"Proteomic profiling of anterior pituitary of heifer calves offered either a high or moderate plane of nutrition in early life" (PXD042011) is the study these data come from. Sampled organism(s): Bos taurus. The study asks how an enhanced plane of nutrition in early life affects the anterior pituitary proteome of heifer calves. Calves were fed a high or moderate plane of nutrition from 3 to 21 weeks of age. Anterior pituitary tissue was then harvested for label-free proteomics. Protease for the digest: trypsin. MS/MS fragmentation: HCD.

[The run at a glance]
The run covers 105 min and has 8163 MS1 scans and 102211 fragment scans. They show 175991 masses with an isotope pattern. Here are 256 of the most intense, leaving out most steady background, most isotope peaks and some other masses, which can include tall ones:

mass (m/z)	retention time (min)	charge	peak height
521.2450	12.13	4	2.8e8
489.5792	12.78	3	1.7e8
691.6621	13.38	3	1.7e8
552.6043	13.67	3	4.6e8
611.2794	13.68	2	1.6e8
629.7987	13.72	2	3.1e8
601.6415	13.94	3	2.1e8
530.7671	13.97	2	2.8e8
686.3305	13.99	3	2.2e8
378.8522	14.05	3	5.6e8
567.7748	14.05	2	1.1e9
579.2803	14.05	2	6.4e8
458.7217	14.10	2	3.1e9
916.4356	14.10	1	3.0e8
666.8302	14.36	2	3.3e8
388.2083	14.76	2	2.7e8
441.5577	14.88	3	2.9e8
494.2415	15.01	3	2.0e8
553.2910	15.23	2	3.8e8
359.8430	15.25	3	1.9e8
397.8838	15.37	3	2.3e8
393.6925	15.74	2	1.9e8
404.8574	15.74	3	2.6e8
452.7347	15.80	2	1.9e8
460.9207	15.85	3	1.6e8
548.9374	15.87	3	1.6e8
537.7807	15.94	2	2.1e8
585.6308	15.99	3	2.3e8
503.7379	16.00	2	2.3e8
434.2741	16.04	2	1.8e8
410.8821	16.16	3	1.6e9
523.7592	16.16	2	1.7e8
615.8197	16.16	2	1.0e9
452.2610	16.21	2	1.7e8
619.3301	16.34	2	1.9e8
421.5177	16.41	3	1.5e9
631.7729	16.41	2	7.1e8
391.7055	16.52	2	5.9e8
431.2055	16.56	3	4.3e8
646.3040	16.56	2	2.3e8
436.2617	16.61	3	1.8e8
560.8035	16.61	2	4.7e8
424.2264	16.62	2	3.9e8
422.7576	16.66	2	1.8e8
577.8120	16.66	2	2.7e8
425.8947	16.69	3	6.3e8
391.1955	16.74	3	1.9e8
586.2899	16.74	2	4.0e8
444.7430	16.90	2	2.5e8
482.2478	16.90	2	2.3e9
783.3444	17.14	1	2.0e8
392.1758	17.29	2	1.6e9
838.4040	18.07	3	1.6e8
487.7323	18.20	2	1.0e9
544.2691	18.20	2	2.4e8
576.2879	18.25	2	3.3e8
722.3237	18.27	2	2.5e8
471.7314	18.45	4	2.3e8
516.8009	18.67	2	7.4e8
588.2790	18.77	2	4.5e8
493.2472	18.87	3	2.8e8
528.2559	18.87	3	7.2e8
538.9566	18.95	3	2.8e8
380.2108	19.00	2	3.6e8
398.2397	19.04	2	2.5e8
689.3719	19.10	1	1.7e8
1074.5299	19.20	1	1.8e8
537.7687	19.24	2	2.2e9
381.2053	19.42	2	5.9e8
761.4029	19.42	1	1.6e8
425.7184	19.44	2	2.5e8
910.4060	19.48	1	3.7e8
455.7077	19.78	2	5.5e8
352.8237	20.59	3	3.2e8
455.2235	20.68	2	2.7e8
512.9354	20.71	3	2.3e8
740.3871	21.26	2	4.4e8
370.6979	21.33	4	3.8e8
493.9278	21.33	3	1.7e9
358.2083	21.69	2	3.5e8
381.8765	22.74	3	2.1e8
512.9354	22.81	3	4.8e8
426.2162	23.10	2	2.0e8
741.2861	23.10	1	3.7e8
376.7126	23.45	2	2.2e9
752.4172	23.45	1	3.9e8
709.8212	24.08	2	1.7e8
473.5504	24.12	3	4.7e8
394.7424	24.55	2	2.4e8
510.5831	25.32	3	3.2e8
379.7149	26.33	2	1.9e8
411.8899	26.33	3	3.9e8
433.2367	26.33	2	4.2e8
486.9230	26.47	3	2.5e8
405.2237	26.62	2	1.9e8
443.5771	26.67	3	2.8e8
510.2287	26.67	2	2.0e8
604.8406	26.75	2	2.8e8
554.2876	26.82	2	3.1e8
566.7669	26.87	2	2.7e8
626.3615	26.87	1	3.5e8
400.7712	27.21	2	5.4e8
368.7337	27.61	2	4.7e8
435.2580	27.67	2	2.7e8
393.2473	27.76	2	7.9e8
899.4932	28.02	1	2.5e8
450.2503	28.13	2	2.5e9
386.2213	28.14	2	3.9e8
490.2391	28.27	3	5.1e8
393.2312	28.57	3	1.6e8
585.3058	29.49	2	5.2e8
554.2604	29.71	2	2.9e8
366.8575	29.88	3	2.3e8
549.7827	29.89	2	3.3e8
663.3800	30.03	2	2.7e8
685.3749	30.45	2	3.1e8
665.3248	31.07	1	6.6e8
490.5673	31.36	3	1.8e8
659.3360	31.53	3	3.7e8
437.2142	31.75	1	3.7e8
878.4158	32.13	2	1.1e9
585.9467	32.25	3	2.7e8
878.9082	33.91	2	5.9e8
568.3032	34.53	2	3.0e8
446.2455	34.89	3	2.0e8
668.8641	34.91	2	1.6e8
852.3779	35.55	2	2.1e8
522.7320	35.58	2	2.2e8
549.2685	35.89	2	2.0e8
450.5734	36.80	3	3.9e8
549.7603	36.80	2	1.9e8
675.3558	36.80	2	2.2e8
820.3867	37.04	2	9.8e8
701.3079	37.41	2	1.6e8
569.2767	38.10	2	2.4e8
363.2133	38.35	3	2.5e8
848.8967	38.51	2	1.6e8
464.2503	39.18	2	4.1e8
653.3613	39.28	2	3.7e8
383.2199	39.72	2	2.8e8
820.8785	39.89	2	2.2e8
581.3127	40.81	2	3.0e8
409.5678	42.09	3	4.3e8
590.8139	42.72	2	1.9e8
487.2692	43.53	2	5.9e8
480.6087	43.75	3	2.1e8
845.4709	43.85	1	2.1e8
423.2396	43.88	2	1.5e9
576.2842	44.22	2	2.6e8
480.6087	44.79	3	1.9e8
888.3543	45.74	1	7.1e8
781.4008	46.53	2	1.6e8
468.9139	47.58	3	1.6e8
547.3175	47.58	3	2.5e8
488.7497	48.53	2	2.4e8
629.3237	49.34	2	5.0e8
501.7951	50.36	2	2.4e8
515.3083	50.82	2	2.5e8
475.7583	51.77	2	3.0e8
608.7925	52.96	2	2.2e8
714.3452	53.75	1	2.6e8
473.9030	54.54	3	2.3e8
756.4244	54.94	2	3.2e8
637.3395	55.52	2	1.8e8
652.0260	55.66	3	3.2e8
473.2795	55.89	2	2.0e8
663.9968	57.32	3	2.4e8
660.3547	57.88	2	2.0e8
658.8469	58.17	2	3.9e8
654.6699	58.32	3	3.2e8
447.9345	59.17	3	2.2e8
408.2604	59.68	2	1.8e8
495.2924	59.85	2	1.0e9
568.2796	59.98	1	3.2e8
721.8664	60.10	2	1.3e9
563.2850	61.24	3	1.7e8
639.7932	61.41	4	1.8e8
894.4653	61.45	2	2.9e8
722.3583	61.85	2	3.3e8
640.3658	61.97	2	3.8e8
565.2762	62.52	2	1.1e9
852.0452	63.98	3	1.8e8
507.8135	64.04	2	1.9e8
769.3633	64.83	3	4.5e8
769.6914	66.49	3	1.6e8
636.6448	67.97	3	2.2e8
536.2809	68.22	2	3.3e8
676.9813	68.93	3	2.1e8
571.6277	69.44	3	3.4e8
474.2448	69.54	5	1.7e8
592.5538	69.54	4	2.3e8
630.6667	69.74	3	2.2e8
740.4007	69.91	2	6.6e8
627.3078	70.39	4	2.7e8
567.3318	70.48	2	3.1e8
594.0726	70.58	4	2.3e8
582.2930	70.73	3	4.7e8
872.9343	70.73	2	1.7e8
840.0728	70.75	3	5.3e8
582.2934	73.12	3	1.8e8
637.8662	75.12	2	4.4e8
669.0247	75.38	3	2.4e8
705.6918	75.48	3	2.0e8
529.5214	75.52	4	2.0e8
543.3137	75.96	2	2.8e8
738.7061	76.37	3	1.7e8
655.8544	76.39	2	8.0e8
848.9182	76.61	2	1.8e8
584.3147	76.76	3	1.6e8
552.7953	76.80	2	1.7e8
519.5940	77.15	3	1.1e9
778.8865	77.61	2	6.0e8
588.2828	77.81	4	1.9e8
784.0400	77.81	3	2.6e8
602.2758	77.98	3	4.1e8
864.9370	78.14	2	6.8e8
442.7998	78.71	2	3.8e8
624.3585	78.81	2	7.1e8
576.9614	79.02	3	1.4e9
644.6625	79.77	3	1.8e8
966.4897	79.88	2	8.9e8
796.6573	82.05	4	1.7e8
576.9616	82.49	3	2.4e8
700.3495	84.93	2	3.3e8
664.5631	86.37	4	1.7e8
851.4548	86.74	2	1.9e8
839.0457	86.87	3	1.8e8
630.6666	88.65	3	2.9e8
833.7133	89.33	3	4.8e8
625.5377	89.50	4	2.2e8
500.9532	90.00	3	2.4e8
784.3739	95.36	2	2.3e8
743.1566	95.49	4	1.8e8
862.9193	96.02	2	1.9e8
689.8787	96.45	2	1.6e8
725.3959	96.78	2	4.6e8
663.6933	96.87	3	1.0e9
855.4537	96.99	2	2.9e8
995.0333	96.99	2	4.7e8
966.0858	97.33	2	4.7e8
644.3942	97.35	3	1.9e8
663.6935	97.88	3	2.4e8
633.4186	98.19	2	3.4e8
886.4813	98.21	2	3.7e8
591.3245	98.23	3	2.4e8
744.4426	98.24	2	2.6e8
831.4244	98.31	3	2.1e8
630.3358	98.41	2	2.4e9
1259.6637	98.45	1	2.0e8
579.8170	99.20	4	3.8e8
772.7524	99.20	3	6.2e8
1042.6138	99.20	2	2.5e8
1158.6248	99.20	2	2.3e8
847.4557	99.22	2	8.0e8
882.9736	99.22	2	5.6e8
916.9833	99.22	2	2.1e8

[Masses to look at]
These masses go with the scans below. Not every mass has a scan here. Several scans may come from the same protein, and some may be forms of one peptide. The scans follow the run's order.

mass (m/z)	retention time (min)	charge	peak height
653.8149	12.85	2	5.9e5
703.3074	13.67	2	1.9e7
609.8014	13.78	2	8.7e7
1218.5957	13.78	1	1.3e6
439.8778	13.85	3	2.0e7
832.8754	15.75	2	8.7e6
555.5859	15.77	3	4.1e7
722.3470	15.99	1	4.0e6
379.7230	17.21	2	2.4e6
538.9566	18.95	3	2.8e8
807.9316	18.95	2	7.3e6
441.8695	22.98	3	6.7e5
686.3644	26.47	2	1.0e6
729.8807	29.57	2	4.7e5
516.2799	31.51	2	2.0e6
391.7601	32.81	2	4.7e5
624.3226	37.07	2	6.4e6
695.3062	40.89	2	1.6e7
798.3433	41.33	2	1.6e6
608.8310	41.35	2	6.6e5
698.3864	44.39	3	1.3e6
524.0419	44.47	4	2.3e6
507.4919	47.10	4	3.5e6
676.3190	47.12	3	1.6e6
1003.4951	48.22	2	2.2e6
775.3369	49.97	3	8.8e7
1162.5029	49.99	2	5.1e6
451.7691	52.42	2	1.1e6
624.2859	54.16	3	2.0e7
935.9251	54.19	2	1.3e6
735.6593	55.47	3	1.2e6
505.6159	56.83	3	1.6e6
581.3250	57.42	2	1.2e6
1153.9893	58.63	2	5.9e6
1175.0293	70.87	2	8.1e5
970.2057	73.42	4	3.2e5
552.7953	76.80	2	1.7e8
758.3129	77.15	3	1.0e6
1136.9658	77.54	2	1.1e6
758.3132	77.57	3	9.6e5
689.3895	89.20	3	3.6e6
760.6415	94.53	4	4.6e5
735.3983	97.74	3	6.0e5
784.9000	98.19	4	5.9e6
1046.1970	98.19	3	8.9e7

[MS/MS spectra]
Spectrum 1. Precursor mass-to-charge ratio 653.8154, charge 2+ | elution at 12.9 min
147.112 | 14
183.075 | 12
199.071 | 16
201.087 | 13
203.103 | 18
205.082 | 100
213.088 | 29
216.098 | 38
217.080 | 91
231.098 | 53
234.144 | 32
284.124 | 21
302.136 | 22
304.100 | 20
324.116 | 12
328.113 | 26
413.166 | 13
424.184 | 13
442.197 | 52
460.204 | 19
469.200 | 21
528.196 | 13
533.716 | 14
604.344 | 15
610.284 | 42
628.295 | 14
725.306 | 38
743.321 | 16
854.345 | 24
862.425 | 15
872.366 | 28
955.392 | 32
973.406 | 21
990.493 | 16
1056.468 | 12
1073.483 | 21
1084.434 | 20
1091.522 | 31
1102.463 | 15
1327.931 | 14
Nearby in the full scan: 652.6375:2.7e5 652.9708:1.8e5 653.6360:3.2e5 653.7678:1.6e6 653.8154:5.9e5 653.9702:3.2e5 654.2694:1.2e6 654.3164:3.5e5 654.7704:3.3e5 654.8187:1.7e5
ID: SQTQEEVRDSK
ID confidence: 99%
Annotation:
* 147.112 = y1
* 234.144 = y2
* 604.344 = y5
* 862.425 = y7
* 990.493 = y8
* 1091.522 = y9
* 216.098 = b2
* 1073.483 = b9
* 199.071 = b2-NH3
* 1056.468 = b9-NH3

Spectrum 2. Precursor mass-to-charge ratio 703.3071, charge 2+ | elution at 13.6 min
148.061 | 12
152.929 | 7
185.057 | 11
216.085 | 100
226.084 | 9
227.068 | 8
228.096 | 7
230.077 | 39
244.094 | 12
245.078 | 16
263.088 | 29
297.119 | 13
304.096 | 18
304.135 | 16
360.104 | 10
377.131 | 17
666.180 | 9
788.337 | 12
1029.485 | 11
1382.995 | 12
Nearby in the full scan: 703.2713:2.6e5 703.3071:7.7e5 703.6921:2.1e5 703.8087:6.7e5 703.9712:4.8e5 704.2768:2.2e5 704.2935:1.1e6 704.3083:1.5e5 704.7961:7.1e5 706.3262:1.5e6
ID: ENADKTEQINDE
ID confidence: 90%
Annotation:
* 148.061 = y1
* 263.088 = y2
* 377.131 = y3
* 244.094 = b2
* 788.337 = b7
* 1029.485 = b9
* 245.078 = y2-H2O
* 360.104 = y3-NH3
* 226.084 = b2-H2O
* 227.068 = b2-NH3
* 297.119 = b3-H2O
* 230.077 = internal ND

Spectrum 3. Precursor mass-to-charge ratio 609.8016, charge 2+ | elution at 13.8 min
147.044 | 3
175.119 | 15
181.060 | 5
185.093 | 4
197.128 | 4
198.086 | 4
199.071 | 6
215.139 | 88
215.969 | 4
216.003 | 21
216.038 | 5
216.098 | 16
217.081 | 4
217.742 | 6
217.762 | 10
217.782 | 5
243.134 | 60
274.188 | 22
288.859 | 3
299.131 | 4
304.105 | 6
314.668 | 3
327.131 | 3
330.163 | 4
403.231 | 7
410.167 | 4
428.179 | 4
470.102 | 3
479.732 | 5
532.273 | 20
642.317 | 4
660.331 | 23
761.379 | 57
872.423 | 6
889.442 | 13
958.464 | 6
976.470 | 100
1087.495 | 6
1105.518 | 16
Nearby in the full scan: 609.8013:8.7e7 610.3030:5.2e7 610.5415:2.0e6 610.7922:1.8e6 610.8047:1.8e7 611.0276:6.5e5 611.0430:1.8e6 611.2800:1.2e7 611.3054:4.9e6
ID: IESQTQEEVR
ID confidence: 99%
Annotation:
* 175.119 = y1
* 274.188 = y2
* 403.231 = y3
* 532.273 = y4
* 660.331 = y5
* 761.379 = y6
* 889.442 = y7
* 976.470 = y8
* 1105.518 = y9
* 243.134 = b2
* 330.163 = b3
* 642.317 = y5-H2O
* 958.464 = y8-H2O
* 479.732 = y8-H2O 2+
* 1087.495 = y9-H2O
* 215.139 = a2
* 198.086 = internal SQ-H2O
* 199.071 = internal ES-H2O
* 216.098 = internal SQ
* 217.081 = internal ES

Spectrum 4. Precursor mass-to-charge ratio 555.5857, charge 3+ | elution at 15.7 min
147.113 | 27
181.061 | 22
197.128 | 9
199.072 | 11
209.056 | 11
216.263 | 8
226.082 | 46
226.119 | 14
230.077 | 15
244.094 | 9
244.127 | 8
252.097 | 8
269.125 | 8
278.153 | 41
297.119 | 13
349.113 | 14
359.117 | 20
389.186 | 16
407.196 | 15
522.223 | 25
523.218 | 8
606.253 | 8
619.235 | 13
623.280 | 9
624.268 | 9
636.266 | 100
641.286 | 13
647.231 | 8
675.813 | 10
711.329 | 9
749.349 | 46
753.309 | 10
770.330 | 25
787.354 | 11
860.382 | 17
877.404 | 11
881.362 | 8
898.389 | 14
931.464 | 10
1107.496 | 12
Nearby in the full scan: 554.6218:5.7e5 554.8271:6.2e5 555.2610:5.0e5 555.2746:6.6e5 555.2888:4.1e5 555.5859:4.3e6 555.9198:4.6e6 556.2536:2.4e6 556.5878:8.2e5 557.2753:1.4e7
Against scan 2, the neutral mass is about 259.14 Da heavier. Recurring here: scan 2's b2. Moved by the same mass: scan 2's y1 to 407.196 (y3 here), y2 to 522.223 (y4 here), y3 to 636.266 (y5 here).
ID: ENADKTEQINDEMK
ID confidence: 99%
Annotation:
* 147.113 = y1
* 278.153 = y2
* 407.196 = y3
* 522.223 = y4
* 636.266 = y5
* 749.349 = y6
* 877.404 = y7
* 1107.496 = y9
* 675.813 = y11 2+
* 711.329 = y12 2+
* 244.094 = b2
* 389.186 = y3-H2O
* 619.235 = y5-NH3
* 860.382 = y7-NH3
* 226.082 = b2-H2O
* 297.119 = b3-H2O
* 641.286 = b6-H2O
* 770.330 = b7-H2O
* 898.389 = b8-H2O
* 230.077 = internal ND
* 244.127 = internal DK
* 359.117 = internal NDE

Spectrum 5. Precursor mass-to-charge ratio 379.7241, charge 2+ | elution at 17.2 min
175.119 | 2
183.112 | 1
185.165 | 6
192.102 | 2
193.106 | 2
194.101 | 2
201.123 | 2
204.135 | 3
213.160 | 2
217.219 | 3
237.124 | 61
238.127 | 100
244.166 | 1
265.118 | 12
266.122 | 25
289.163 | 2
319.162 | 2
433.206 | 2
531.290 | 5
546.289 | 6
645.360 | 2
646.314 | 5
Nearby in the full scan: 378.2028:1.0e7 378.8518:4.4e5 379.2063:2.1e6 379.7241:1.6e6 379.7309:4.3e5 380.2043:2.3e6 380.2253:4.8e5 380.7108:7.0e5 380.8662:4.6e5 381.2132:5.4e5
ID: LVINDGK
ID confidence: 90%
Annotation:
* 204.135 = y2
* 319.162 = y3
* 433.206 = y4
* 546.289 = y5
* 645.360 = y6
* 213.160 = b2
* 185.165 = a2

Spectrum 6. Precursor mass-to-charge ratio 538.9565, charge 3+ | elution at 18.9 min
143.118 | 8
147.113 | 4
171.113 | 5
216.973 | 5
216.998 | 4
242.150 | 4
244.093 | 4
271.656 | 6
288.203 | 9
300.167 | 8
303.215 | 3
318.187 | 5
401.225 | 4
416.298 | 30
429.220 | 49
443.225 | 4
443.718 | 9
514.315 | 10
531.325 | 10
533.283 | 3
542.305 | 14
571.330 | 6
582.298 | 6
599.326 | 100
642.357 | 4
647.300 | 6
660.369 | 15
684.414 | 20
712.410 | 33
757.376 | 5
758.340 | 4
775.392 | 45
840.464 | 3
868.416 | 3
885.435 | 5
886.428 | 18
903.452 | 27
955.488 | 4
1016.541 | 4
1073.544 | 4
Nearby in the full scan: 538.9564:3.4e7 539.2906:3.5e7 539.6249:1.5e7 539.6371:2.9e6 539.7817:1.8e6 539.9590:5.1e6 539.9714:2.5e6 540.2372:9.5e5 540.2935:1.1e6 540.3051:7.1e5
ID: RSGQLGLQDEDLRK
ID confidence: 99%
Annotation:
* 147.113 = y1
* 303.215 = y2
* 416.298 = y3
* 531.325 = y4
* 660.369 = y5
* 775.392 = y6
* 903.452 = y7
* 1016.541 = y8
* 1073.544 = y9
* 429.220 = b4
* 542.305 = b5
* 271.656 = b5 2+
* 599.326 = b6
* 300.167 = b6 2+
* 712.410 = b7
* 840.464 = b8
* 955.488 = b9
* 642.357 = y5-H2O
* 757.376 = y6-H2O
* 885.435 = y7-H2O
* 886.428 = y7-NH3
* 443.225 = y7-H2O 2+
* 443.718 = y7-NH3 2+
* 582.298 = b6-NH3
* 401.225 = a4
* 571.330 = a6
* 684.414 = a7
* 533.283 = precursor-NH3 3+
* 143.118 = internal LG-CO
* 171.113 = internal LG
* 242.150 = internal QL
* 244.093 = internal QD

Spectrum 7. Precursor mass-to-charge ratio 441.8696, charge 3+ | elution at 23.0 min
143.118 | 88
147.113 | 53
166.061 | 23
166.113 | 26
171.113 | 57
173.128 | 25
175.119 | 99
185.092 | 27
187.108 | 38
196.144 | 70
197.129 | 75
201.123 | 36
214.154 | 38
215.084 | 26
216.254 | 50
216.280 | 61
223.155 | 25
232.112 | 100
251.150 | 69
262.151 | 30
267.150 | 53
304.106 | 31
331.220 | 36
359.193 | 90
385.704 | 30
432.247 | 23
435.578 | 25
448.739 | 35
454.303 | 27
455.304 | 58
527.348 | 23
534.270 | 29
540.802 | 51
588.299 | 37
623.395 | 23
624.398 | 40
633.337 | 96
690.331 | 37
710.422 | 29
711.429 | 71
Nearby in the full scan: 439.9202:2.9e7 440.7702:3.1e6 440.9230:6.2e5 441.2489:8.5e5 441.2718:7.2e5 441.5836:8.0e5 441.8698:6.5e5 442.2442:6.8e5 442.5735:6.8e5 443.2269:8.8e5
ID: C(cam)VC(cam)TLSGFHSR
ID confidence: 90%
Annotation:
* 175.119 = y1
* 262.151 = y2
* 690.331 = y6
* 232.112 = a2

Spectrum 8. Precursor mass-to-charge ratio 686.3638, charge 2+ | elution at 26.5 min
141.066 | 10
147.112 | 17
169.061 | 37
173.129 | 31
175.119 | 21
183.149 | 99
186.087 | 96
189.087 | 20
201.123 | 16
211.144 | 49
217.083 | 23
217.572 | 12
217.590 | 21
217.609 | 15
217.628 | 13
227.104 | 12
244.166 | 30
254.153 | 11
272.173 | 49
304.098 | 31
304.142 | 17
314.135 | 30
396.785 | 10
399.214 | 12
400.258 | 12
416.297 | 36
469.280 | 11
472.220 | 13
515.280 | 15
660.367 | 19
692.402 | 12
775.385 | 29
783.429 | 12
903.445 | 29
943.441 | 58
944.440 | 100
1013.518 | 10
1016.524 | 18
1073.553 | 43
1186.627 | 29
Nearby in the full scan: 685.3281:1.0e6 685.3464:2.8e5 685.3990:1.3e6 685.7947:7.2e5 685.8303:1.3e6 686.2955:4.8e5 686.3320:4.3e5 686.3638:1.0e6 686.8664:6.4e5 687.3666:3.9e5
Relative to scan 6, this peptide measures about 243.13 Da lighter. Recurring here: scan 6's y1, y3, y5, y6, y7, y8 and y9. Moved by the same mass: that scan's b4 to 186.087 (b2 here), b7 to 469.280 (b5 here).
ID: GQLGLQDEDLRK
ID confidence: 99%
Annotation:
* 147.112 = y1
* 416.297 = y3
* 660.367 = y5
* 775.385 = y6
* 903.445 = y7
* 1016.524 = y8
* 1073.553 = y9
* 1186.627 = y10
* 186.087 = b2
* 469.280 = b5
* 169.061 = b2-NH3

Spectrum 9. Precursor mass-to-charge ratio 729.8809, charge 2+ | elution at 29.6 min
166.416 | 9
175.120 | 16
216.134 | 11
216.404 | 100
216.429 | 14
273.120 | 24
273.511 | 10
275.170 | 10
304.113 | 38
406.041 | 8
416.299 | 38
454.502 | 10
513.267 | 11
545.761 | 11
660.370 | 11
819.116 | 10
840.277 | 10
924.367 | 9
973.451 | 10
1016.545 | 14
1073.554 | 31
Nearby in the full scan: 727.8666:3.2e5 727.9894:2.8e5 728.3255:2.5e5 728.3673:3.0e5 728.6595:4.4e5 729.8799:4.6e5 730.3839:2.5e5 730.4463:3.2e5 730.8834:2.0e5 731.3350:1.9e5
Against scan 8, this peptide measures about 87.03 Da heavier. Shared peaks include scan 8's y3, y5, y8 and y9. Shifted by that mass: scan 8's b2 to 273.120 (b3 here).
ID: SGQLGLQDEDLRK
ID confidence: 90%
Annotation:
* 416.299 = y3
* 660.370 = y5
* 1016.545 = y8
* 1073.554 = y9
* 273.120 = b3

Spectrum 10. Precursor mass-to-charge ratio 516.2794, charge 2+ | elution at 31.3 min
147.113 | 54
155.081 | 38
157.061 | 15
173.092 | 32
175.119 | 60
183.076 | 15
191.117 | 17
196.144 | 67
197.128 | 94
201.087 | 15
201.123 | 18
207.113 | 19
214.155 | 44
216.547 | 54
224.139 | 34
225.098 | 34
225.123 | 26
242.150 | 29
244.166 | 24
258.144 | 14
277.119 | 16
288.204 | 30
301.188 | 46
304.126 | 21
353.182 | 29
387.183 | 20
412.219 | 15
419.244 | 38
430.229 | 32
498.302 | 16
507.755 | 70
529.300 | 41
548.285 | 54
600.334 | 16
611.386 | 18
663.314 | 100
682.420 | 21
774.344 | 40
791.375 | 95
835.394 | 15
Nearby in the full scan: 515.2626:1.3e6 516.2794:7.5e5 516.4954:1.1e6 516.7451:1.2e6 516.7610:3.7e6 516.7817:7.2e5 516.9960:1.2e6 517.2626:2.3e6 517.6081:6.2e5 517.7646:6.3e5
ID: SDFAIHTLK
ID confidence: 90%
Annotation:
* 147.113 = y1
* 498.302 = y4
* 611.386 = y5
* 682.420 = y6
Another precursor seems to contribute: QLQDEMLR, 2+, precursor 516.76. Ions: y1 175.119, b2 242.150, y2 288.204, y3 419.244, y4 548.285, y5 663.314, y6 791.375

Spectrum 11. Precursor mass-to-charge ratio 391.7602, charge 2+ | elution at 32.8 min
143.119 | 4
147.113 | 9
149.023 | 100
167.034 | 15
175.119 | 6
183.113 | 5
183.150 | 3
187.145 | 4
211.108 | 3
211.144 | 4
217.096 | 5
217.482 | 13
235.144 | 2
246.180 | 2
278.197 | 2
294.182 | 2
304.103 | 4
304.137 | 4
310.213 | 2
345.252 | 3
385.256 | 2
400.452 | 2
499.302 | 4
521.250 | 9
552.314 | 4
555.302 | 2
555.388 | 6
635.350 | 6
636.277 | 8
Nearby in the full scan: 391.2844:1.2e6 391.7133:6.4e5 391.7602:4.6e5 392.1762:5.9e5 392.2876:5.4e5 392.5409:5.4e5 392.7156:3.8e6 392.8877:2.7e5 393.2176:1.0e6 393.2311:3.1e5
ID: LNPIVVK
ID confidence: 70%
Other contenders: another sequence or form [30%]
Annotation:
* 147.113 = y1
* 246.180 = y2
* 345.252 = y3
* 555.388 = y5
* 278.197 = y5 2+
* 211.108 = b2-NH3

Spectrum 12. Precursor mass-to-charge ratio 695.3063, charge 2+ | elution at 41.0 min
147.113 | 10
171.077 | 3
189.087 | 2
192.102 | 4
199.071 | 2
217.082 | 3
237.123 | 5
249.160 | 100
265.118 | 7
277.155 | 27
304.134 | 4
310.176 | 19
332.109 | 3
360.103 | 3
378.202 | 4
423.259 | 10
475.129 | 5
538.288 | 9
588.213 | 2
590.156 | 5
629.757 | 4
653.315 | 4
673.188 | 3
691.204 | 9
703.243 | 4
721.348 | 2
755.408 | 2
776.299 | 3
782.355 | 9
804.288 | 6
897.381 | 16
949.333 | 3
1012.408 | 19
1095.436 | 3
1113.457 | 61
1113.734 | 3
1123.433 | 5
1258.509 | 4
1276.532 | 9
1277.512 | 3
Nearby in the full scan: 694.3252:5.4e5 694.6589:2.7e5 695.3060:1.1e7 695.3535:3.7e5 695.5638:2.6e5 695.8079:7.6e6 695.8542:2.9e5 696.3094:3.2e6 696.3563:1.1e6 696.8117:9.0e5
ID: LYTDDEDDIYK
ID confidence: 99%
Annotation:
* 147.113 = y1
* 310.176 = y2
* 423.259 = y3
* 538.288 = y4
* 653.315 = y5
* 782.355 = y6
* 897.381 = y7
* 1012.408 = y8
* 1113.457 = y9
* 1276.532 = y10
* 277.155 = b2
* 378.202 = b3
* 1095.436 = y9-H2O
* 1258.509 = y10-H2O
* 629.757 = y10-H2O 2+
* 949.333 = b8-H2O
* 249.160 = a2
* 189.087 = internal TD-CO
* 199.071 = internal TD-H2O
* 217.082 = internal TD
* 237.123 = internal YT-CO
* 265.118 = internal YT
* 332.109 = internal TDD
* 360.103 = internal DDE
* 475.129 = internal DDED

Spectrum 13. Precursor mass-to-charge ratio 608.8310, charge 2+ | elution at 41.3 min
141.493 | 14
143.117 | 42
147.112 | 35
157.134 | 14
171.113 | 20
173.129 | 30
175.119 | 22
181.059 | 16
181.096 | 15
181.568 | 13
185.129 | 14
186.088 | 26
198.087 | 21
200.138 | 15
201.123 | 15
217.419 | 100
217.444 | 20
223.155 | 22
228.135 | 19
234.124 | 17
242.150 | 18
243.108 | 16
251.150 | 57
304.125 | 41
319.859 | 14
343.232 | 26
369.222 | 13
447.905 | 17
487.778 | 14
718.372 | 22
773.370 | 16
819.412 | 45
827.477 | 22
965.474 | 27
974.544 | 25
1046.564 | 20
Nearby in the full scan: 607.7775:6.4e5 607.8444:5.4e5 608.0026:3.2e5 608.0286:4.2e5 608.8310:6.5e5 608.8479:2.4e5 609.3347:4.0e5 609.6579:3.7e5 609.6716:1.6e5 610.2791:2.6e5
ID: GLGGLTSLQNEK
ID confidence: 99%
Annotation:
* 147.112 = y1
* 718.372 = y6
* 819.412 = y7
* 1046.564 = y10
* 171.113 = b2
* 228.135 = b3
* 827.477 = b9
* 143.117 = a2
* 200.138 = a3

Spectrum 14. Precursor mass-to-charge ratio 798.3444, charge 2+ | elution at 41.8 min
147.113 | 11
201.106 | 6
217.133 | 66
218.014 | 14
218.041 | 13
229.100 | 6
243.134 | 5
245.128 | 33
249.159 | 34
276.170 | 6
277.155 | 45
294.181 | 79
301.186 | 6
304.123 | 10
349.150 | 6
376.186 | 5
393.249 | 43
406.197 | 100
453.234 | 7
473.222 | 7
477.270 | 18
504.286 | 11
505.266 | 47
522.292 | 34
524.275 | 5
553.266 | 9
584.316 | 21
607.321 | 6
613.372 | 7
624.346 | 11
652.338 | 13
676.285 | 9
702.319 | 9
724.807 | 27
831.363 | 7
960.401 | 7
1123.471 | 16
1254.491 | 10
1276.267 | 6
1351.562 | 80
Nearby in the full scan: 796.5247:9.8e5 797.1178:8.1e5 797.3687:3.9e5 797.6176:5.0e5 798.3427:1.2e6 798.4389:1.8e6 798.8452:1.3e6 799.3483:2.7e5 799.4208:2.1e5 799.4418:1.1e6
ID: FPPMYEENSRDNP
ID confidence: 99%
Annotation:
* 702.319 = y6
* 831.363 = y7
* 960.401 = y8
* 1123.471 = y9
* 1254.491 = y10
* 1351.562 = y11
* 676.285 = y11 2+
* 724.807 = y12 2+
* 245.128 = b2
* 473.222 = b4
* 217.133 = a2

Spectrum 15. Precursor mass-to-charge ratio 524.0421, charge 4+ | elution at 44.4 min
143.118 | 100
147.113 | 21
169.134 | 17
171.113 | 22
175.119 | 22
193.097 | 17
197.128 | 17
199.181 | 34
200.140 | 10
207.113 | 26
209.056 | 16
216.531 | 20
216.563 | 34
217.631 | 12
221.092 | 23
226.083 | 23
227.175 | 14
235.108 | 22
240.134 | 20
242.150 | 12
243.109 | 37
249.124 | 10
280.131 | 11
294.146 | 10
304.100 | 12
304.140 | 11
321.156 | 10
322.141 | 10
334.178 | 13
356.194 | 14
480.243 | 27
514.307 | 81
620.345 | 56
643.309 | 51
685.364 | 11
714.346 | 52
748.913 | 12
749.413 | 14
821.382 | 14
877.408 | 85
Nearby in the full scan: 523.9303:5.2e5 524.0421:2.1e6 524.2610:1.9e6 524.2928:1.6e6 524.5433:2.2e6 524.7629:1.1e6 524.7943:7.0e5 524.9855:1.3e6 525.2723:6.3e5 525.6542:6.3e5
ID: NQLLQKEPDLRLENVQR
ID confidence: 90%
Annotation:
* 175.119 = y1
* 514.307 = y8 2+
* 620.345 = y10 2+
* 748.913 = y12 2+
* 243.109 = b2
* 356.194 = b3
* 226.083 = b2-NH3
* 749.413 = y12 2+ 13C

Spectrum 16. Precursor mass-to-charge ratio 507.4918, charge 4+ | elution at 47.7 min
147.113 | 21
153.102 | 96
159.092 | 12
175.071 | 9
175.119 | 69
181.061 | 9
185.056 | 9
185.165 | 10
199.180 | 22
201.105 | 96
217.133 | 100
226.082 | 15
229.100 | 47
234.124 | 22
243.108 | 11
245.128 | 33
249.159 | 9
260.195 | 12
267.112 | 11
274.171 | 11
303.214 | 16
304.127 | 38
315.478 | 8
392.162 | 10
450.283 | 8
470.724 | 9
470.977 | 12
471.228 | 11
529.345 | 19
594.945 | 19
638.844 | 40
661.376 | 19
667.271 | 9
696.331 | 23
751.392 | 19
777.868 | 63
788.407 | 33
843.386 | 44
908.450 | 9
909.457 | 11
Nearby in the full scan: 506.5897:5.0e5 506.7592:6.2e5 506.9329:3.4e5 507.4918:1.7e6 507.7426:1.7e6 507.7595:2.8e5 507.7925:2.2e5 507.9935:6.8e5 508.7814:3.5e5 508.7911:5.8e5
ID: FPPMYEENSRDNPFKR
ID confidence: 99%
Annotation:
* 175.119 = y1
* 303.214 = y2
* 450.283 = y3
* 274.171 = y4 2+
* 661.376 = y5
* 696.331 = y11 2+
* 777.868 = y12 2+
* 843.386 = y13 2+
* 594.945 = y14 3+
* 470.724 = y15 4+
* 245.128 = b2
* 217.133 = a2
* 392.162 = internal PMY
* 470.977 = y15 4+ 13C
* 471.228 = y15 4+ 13C2

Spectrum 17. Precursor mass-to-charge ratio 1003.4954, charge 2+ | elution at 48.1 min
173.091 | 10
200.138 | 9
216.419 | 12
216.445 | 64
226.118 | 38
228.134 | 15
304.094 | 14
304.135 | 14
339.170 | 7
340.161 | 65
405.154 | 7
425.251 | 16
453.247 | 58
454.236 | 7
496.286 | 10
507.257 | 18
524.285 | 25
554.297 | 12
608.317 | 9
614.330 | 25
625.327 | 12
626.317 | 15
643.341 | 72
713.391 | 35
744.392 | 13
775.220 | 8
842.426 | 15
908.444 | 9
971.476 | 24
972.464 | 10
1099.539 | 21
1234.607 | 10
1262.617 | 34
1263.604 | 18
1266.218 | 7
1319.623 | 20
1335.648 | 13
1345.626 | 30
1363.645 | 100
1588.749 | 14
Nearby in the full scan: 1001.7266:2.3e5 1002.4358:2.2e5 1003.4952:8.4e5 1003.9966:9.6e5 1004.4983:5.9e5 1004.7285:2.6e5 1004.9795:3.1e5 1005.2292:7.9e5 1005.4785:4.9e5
ID: RTNEIVEEQYTPQNLAT
ID confidence: 99%
Annotation:
* 643.341 = y6
* 744.392 = y7
* 614.330 = b5
* 713.391 = b6
* 842.426 = b7
* 971.476 = b8
* 1099.539 = b9
* 1262.617 = b10
* 1363.645 = b11
* 1588.749 = b13
* 908.444 = b15 2+
* 173.091 = y2-H2O
* 625.327 = y6-H2O
* 626.317 = y6-NH3
* 1345.626 = b11-H2O
* 1234.607 = a10
* 1335.648 = a11
* 200.138 = internal NL-CO
* 226.118 = internal PQ
* 228.134 = internal NL
* 340.161 = internal PQN
* 453.247 = internal PQNL
* 524.285 = internal PQNLA

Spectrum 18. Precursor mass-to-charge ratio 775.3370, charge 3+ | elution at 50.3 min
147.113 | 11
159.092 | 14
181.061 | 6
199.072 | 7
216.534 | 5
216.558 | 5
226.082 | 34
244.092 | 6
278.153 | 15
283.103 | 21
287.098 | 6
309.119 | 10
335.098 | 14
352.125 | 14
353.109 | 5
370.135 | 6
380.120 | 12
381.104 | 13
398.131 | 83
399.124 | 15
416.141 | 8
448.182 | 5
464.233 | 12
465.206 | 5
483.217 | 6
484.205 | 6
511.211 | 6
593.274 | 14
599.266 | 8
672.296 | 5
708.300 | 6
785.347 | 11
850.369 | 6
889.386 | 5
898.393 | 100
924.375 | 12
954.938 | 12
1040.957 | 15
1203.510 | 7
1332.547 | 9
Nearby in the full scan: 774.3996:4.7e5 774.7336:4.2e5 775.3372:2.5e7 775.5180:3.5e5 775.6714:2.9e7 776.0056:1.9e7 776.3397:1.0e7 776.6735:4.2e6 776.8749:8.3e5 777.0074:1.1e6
ID: ENGDLPESSRDSLSEDEWMK
ID confidence: 99%
Annotation:
* 147.113 = y1
* 278.153 = y2
* 464.233 = y3
* 593.274 = y4
* 708.300 = y5
* 924.375 = y7
* 785.347 = y13 2+
* 898.393 = y15 2+
* 954.938 = y16 2+
* 1040.957 = y18 2+
* 244.092 = b2
* 416.141 = b4
* 889.386 = y15-H2O 2+
* 226.082 = b2-H2O
* 283.103 = b3-H2O
* 398.131 = b4-H2O
* 511.211 = b5-H2O
* 287.098 = internal NGD
* 672.296 = internal PESSRD
* 159.092 = W immonium

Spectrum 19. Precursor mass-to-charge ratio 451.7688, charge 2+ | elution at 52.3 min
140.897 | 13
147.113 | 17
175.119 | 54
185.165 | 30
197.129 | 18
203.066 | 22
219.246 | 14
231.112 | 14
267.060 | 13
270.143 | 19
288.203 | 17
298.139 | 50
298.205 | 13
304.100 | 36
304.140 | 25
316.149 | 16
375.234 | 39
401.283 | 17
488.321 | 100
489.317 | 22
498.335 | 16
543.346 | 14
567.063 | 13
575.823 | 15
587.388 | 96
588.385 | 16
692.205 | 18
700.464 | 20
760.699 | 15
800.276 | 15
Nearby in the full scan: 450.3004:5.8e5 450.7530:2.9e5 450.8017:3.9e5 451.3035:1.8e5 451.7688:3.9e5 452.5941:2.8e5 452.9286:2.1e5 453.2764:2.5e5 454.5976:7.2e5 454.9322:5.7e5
ID: DSLVLLSR
ID confidence: 99%
Annotation:
* 175.119 = y1
* 375.234 = y3
* 488.321 = y4
* 587.388 = y5
* 700.464 = y6
* 203.066 = b2
* 316.149 = b3
* 298.139 = b3-H2O

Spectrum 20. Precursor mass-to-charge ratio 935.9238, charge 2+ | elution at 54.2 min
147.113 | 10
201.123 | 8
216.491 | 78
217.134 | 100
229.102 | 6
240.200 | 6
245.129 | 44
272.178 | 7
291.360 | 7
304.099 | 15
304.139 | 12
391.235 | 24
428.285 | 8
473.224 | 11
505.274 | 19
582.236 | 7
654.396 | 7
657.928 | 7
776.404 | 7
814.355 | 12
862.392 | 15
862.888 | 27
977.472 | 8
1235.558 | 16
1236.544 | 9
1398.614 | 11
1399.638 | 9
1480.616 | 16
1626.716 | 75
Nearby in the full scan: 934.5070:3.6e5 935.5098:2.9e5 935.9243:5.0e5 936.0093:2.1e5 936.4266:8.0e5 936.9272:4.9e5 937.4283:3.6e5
Against scan 16, this peptide measures about 156.11 Da lighter. Recurring here: that scan's b2. Moved by the same mass: scan 16's y2 to 147.113 (y1 here), y5 to 505.274 (y4 here).
ID: FPPMYEENSRDNPFK
ID confidence: 99%
Annotation:
* 147.113 = y1
* 391.235 = y3
* 505.274 = y4
* 776.404 = y6
* 977.472 = y8
* 1235.558 = y10
* 1398.614 = y11
* 1626.716 = y13
* 862.392 = y14 2+
* 245.129 = b2
* 473.224 = b4
* 1480.616 = b12
* 862.888 = b14 2+
* 217.134 = a2
* 229.102 = internal PM

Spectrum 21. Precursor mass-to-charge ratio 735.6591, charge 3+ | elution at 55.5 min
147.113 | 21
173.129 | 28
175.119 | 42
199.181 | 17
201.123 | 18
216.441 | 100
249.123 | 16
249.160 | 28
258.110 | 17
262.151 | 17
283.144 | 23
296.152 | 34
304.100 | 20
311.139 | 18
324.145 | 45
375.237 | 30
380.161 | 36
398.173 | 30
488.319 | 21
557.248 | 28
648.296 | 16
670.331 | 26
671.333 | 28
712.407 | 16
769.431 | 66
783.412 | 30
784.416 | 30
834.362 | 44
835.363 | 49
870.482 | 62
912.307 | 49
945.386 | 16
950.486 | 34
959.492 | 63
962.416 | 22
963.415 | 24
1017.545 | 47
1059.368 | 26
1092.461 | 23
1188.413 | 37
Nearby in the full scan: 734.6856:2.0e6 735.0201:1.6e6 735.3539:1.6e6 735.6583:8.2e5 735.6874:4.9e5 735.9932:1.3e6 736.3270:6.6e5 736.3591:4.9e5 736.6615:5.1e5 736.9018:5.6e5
ID: HWDQDDDFEFTGSHLTVR
ID confidence: 99%
Annotation:
* 175.119 = y1
* 375.237 = y3
* 488.319 = y4
* 712.407 = y6
* 769.431 = y7
* 870.482 = y8
* 1017.545 = y9
* 324.145 = b2
* 912.307 = b7
* 1059.368 = b8
* 1188.413 = b9
* 296.152 = a2
Another precursor seems to contribute: HYQQLLQSLEQGEQEESR, 3+, precursor 734.69. Ions: y2 262.151, b4 557.248, y5 648.296, b5 670.331, b6 783.412, y7 834.362, y8 962.416

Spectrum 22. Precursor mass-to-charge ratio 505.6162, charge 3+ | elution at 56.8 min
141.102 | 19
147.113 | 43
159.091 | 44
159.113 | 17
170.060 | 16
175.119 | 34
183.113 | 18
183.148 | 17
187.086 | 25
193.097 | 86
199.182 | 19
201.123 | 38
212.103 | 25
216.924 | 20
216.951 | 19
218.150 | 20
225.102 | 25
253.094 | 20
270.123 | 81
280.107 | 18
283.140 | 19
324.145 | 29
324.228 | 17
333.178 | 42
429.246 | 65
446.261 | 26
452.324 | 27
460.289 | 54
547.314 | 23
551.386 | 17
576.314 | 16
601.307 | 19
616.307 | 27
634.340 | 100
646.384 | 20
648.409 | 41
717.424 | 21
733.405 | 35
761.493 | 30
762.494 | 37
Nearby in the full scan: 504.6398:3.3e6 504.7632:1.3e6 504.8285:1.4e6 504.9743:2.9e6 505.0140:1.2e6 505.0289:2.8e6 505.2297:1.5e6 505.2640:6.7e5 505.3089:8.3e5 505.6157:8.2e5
ID: LGIDHYVASVSVVR
ID confidence: 90%
Annotation:
* 175.119 = y1
* 460.289 = y4
* 646.384 = y6
* 717.424 = y7
Another precursor seems to contribute: EVVKPLLVSTLGEK, 3+, precursor 504.64. Ions: y1 147.113, y3 333.178, y4 446.261, y6 634.340, y7 733.405

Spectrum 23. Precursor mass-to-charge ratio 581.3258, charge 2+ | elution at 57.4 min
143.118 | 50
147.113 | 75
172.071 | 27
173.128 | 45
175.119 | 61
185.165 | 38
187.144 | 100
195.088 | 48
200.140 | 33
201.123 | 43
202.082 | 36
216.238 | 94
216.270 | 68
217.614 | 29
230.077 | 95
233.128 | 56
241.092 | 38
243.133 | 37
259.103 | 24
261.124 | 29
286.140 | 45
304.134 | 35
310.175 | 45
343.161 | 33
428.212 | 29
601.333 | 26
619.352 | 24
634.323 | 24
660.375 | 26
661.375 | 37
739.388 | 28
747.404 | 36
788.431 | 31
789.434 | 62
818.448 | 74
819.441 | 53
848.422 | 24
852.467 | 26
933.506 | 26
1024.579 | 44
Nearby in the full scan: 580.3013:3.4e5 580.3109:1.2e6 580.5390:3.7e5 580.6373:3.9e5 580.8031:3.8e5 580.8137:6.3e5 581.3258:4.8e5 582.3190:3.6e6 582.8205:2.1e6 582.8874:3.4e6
ID: HGLINFGIYK
ID confidence: 75%
Other contenders: another sequence or form [25%]
Annotation:
* 147.113 = y1
* 310.175 = y2
* 1024.579 = y9
* 195.088 = b2
* 739.388 = b7
* 852.467 = b8

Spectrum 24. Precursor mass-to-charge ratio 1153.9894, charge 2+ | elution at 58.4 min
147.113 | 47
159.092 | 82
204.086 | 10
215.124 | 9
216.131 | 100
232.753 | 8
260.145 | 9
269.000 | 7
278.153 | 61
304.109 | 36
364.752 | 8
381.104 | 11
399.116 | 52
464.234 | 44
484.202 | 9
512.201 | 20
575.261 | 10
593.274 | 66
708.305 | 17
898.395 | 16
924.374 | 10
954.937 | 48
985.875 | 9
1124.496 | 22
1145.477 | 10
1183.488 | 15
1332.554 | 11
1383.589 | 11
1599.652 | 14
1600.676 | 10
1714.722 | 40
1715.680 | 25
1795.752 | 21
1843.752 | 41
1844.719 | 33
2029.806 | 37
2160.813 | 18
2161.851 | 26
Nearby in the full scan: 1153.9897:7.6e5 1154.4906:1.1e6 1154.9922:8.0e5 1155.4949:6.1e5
ID: EN(-nh3)GDLPESSRDSLSEDEWMK
ID confidence: 35%
Other contenders: another sequence or form [65%]
Annotation:
* 147.113 = y1
* 278.153 = y2
* 464.234 = y3
* 593.274 = y4
* 708.305 = y5
* 924.374 = y7
* 1124.496 = y9
* 898.395 = y15 2+
* 954.937 = y16 2+
* 399.116 = b4
* 512.201 = b5
* 1183.488 = b11
* 1383.589 = b13
* 1714.722 = b16
* 1843.752 = b17
* 2029.806 = b18
* 260.145 = y2-H2O
* 575.261 = y4-H2O
* 381.104 = b4-H2O
* 484.202 = a5
* 1145.477 = precursor-NH3 2+
* 159.092 = W immonium

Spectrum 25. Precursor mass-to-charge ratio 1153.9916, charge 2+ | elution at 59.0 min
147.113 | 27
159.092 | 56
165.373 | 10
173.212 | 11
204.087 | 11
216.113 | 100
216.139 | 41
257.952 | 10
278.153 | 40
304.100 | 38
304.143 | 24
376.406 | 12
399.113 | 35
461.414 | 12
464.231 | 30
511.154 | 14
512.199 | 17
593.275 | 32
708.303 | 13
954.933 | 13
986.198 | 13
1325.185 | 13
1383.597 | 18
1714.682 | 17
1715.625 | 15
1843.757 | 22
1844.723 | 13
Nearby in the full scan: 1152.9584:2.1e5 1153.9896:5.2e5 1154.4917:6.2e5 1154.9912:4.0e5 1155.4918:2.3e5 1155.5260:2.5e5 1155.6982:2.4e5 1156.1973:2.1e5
ID: EN(-nh3)GDLPESSRDSLSEDEWMK
ID confidence: 35%
Other contenders: another sequence or form [65%]
Annotation:
* 147.113 = y1
* 278.153 = y2
* 464.231 = y3
* 593.275 = y4
* 708.303 = y5
* 954.933 = y16 2+
* 399.113 = b4
* 512.199 = b5
* 1383.597 = b13
* 1714.682 = b16
* 1843.757 = b17
* 159.092 = W immonium

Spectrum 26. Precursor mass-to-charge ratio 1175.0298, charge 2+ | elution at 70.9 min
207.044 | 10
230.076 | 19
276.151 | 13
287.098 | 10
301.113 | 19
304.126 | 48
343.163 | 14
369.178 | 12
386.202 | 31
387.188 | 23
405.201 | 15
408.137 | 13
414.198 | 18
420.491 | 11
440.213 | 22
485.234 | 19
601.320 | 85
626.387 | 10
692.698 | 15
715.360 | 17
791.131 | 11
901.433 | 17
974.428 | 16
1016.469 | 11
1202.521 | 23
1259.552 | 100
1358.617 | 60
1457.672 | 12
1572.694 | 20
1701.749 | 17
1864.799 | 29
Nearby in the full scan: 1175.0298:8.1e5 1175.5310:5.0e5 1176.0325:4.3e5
ID: AN(deam)NIAYEDVVGGEDWNPVEEK
ID confidence: 55%
Other contenders: ANN(deam)IAYEDVVGGEDWNPVEEK [40%]
The fragments leave the site open.
Annotation for the first candidate:
* 276.151 = y2
* 405.201 = y3
* 601.320 = y5
* 715.360 = y6
* 901.433 = y7
* 1016.469 = y8
* 1202.521 = y10
* 1259.552 = y11
* 1358.617 = y12
* 1457.672 = y13
* 1572.694 = y14
* 1701.749 = y15
* 1864.799 = y16
* 301.113 = b3
* 414.198 = b4
* 485.234 = b5
* 387.188 = y3-H2O
* 974.428 = b9-NH3
* 386.202 = a4
* 230.076 = internal N(deam)N
* 408.137 = internal YED
* 440.213 = internal NPVE

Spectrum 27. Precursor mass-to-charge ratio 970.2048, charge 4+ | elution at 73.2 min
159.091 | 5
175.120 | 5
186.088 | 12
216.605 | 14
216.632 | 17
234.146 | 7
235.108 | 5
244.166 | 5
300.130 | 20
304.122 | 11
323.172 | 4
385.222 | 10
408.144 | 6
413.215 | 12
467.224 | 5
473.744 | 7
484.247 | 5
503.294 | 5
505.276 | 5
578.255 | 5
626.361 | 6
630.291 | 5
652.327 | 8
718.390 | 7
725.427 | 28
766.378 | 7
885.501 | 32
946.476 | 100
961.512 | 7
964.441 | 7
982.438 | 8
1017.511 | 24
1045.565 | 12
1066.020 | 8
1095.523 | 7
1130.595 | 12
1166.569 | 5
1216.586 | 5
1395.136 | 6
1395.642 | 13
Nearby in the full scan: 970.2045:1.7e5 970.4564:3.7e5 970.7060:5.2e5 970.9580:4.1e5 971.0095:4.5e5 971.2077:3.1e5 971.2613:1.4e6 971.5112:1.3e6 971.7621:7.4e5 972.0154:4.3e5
ID: ANNIAYEDVVGGEDWNPVEEKIESQTQEEVRDSK
ID confidence: 90%
Annotation:
* 234.146 = y2
* 505.276 = y4
* 1017.511 = y17 2+
* 1066.020 = y18 2+
* 1395.136 = y24 2+
* 186.088 = b2
* 300.130 = b3
* 413.215 = b4
* 484.247 = b5
* 766.378 = y13-NH3 2+
* 467.224 = b5-NH3
* 630.291 = b6-NH3
* 385.222 = a4
* 408.144 = internal YED
* 159.091 = W immonium
* 1395.642 = y24 2+ 13C

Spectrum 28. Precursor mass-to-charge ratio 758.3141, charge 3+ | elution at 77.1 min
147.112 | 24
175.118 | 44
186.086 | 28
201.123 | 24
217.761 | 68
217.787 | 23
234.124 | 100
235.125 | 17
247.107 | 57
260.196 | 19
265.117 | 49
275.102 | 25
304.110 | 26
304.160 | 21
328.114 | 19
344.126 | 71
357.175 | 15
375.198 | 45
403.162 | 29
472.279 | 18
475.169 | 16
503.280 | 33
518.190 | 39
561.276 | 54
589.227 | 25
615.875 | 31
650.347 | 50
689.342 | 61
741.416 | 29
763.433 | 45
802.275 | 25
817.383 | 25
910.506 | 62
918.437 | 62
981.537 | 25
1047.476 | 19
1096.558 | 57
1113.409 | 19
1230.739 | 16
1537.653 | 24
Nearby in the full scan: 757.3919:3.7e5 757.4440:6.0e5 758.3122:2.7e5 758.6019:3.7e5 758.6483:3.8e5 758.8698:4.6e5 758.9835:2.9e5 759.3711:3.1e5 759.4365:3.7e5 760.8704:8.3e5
ID: NFPMDMPDDYETQQWAER
ID confidence: 99%
Annotation:
* 175.118 = y1
* 304.160 = y2
* 375.198 = y3
* 561.276 = y4
* 689.342 = y5
* 817.383 = y6
* 918.437 = y7
* 1047.476 = y8
* 1537.653 = y12
* 234.124 = a2
* 328.114 = internal PDD
* 344.126 = internal PMD
* 475.169 = internal PMDM

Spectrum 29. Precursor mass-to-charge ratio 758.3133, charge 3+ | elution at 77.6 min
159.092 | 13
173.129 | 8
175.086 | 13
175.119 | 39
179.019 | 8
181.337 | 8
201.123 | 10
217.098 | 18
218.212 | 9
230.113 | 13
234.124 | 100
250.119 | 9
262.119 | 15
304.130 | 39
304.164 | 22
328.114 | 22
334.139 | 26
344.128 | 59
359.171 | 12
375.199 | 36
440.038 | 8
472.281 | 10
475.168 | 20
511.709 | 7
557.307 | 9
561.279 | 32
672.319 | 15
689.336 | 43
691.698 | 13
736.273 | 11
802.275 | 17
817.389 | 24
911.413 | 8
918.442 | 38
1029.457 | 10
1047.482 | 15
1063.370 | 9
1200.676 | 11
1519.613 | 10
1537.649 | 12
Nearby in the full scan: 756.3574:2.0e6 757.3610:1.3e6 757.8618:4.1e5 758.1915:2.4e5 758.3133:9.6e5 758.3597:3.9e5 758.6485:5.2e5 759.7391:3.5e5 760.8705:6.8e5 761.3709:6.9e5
The same precursor as scan 28. Shared peaks include scan 28's y2, y3, y4, y5, y6, y7, y8 and y12.
ID: NFPMDMPDDYETQQWAER
ID confidence: 99%
Annotation:
* 175.119 = y1
* 304.164 = y2
* 375.199 = y3
* 561.279 = y4
* 689.336 = y5
* 817.389 = y6
* 918.442 = y7
* 1047.482 = y8
* 1537.649 = y12
* 262.119 = b2
* 359.171 = b3
* 736.273 = b6
* 1063.370 = b9
* 672.319 = y5-NH3
* 1029.457 = y8-H2O
* 234.124 = a2
* 230.113 = internal TQ
* 328.114 = internal PDD
* 344.128 = internal PMD
* 475.168 = internal PMDM
* 159.092 = W immonium

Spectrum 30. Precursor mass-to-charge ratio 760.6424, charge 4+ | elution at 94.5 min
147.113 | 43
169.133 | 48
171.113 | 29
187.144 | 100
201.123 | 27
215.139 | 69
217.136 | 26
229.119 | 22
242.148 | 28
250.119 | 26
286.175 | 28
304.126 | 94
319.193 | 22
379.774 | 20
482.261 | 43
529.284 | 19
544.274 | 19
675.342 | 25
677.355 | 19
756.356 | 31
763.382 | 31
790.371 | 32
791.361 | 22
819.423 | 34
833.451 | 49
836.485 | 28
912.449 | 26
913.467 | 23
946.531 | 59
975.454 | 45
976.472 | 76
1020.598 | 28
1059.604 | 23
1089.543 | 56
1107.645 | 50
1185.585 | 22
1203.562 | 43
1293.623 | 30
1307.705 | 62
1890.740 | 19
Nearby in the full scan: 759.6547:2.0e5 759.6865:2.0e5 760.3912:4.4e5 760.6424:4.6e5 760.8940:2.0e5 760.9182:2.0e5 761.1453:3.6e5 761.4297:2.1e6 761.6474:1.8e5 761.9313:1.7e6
ID: LREEFDQGLDVVLDDSQNVHDVAALLK isolated at M+1
ID confidence: 90%
Annotation:
* 147.113 = y1
* 187.144 = y3 2+
* 819.423 = y15 2+
* 675.342 = b5
* 790.371 = b6
* 975.454 = b8
* 1203.562 = b10
* 242.148 = internal VAA

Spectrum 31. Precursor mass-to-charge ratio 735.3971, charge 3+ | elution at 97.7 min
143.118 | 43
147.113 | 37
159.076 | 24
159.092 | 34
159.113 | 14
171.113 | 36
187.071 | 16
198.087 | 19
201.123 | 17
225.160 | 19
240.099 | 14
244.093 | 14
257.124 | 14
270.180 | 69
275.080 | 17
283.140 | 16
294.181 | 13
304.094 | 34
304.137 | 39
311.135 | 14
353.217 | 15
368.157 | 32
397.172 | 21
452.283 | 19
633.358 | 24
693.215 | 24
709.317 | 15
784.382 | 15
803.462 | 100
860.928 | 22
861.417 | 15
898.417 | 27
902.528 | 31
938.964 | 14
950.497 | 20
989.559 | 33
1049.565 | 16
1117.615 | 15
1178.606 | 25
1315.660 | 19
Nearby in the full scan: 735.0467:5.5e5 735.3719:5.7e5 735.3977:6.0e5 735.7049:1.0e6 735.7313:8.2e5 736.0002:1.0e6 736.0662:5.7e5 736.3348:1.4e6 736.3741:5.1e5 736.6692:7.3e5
ID: GIVVSIIC(cam)NMQSVGLNSTALK
ID confidence: 90%
Annotation:
* 147.113 = y1
* 633.358 = y6
* 803.462 = y8
* 902.528 = y9
* 989.559 = y10
* 1117.615 = y11
* 171.113 = b2
* 270.180 = b3
* 143.118 = a2

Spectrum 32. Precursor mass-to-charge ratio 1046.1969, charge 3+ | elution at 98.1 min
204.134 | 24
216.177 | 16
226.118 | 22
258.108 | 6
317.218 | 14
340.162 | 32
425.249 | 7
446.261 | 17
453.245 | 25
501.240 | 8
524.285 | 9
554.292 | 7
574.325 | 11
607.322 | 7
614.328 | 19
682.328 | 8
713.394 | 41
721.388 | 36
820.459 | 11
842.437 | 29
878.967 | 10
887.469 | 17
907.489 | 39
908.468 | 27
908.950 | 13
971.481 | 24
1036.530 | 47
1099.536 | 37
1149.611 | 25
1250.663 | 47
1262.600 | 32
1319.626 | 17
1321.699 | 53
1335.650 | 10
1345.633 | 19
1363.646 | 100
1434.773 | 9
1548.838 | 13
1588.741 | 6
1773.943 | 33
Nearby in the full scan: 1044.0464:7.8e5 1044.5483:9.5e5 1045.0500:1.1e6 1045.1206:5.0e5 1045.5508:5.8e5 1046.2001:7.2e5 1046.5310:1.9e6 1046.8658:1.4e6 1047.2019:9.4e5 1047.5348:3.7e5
Compared with scan 17, the neutral mass is about 1130.59 Da heavier. The peaks in common include that scan's b5, b6, b7, b8, b9, b10 and b11. Moved by the same mass: that scan's y6 to 1773.943 (y16 here).
ID: RTNEIVEEQYTPQNLATLESVFQELGK
ID confidence: 99%
Annotation:
* 204.134 = y2
* 317.218 = y3
* 446.261 = y4
* 574.325 = y5
* 721.388 = y6
* 820.459 = y7
* 907.489 = y8
* 1036.530 = y9
* 1149.611 = y10
* 1250.663 = y11
* 1321.699 = y12
* 1434.773 = y13
* 1548.838 = y14
* 1773.943 = y16
* 887.469 = y16 2+
* 501.240 = b4
* 614.328 = b5
* 713.394 = b6
* 842.437 = b7
* 971.481 = b8
* 1099.536 = b9
* 1262.600 = b10
* 1363.646 = b11
* 682.328 = b11 2+
* 878.967 = y16-NH3 2+
* 1345.633 = b11-H2O
* 1335.650 = a11
* 226.118 = internal PQ
* 258.108 = internal EQ
* 340.162 = internal PQN
* 453.245 = internal PQNL
* 524.285 = internal PQNLA

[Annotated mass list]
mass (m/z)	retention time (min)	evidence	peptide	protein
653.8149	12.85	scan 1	SQTQEEVRDSK	SCG2
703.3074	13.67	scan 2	ENADKTEQINDE	SCG2
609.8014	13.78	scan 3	IESQTQEEVR	SCG2
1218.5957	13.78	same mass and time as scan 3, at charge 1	IESQTQEEVR	SCG2
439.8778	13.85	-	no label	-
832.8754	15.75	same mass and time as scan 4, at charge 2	ENADKTEQINDEMK	SCG2
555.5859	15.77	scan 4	ENADKTEQINDEMK	SCG2
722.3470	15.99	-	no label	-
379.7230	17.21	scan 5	LVINDGK	HINT2
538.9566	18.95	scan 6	RSGQLGLQDEDLRK	SCG2
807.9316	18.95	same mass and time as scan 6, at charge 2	RSGQLGLQDEDLRK	SCG2
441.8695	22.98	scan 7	C(cam)VC(cam)TLSGFHSR	CIAO1
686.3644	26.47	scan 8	GQLGLQDEDLRK	SCG2
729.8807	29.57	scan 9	SGQLGLQDEDLRK	SCG2
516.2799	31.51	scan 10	SDFAIHTLK	ITFG1
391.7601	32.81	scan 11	LNPIVVK (uncertain)	SYMPK, if the peptide is right
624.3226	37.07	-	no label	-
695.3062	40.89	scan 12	LYTDDEDDIYK	SCG2
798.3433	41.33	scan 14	FPPMYEENSRDNP	SCG2
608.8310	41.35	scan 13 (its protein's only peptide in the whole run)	GLGGLTSLQNEK	ZFYVE16 (rests on one peptide)
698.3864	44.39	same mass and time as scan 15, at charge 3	NQLLQKEPDLRLENVQR	SCG2
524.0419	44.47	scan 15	NQLLQKEPDLRLENVQR	SCG2
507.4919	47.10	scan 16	FPPMYEENSRDNPFKR	SCG2
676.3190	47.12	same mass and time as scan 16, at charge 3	FPPMYEENSRDNPFKR	SCG2
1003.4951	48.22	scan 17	RTNEIVEEQYTPQNLAT	SCG2
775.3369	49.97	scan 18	ENGDLPESSRDSLSEDEWMK	SCG2
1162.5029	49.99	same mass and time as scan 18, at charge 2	ENGDLPESSRDSLSEDEWMK	SCG2
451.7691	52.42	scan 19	DSLVLLSR	CIAO1
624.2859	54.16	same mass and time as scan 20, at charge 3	FPPMYEENSRDNPFK	SCG2
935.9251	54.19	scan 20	FPPMYEENSRDNPFK	SCG2
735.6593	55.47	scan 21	HWDQDDDFEFTGSHLTVR	KDM1A
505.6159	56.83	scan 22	LGIDHYVASVSVVR	ARHGAP36
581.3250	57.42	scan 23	HGLINFGIYK (uncertain)	KDM1A, if the peptide is right
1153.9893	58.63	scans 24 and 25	EN(-nh3)GDLPESSRDSLSEDEWMK (only a guess)	SCG2, if the peptide is right
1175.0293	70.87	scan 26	AN(deam)NIAYEDVVGGEDWNPVEEK (site uncertain)	SCG2
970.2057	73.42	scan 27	ANNIAYEDVVGGEDWNPVEEKIESQTQEEVRDSK	SCG2
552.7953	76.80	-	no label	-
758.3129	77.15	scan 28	NFPMDMPDDYETQQWAER	SCG2
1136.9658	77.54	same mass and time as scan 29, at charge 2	NFPMDMPDDYETQQWAER	SCG2
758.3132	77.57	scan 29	NFPMDMPDDYETQQWAER	SCG2
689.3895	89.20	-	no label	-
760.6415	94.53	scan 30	LREEFDQGLDVVLDDSQNVHDVAALLK isolated at M+1	ARHGAP36
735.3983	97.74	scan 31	GIVVSIIC(cam)NMQSVGLNSTALK	LACTB
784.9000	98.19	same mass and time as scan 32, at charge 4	RTNEIVEEQYTPQNLATLESVFQELGK	SCG2
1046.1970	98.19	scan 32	RTNEIVEEQYTPQNLATLESVFQELGK	SCG2

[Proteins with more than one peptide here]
- Scans 1, 2, 3, 4, 6, 8, 9, 12, 14, 15, 16, 17, 18, 20, 26, 27, 28, 29 and 32: 18 peptides of Secretogranin-2 (SCG2, P20616). These scans cover residues 33-49, 92-111, 141-158, 165-206 and 224-296 of its 613 residues. Scans 24 and 25 may belong here too.
- Scans 7 and 19: 2 peptides of Probable cytosolic iron-sulfur protein assembly protein CIAO1 (CIAO1, Q32PJ6). These scans cover residues 3-10 and 243-253 of its 339 residues.
- Scans 22 and 30: 2 peptides of Rho GTPase-activating protein 36 (ARHGAP36, A7MB27). These scans cover residues 252-278 and 386-399 of its 530 residues.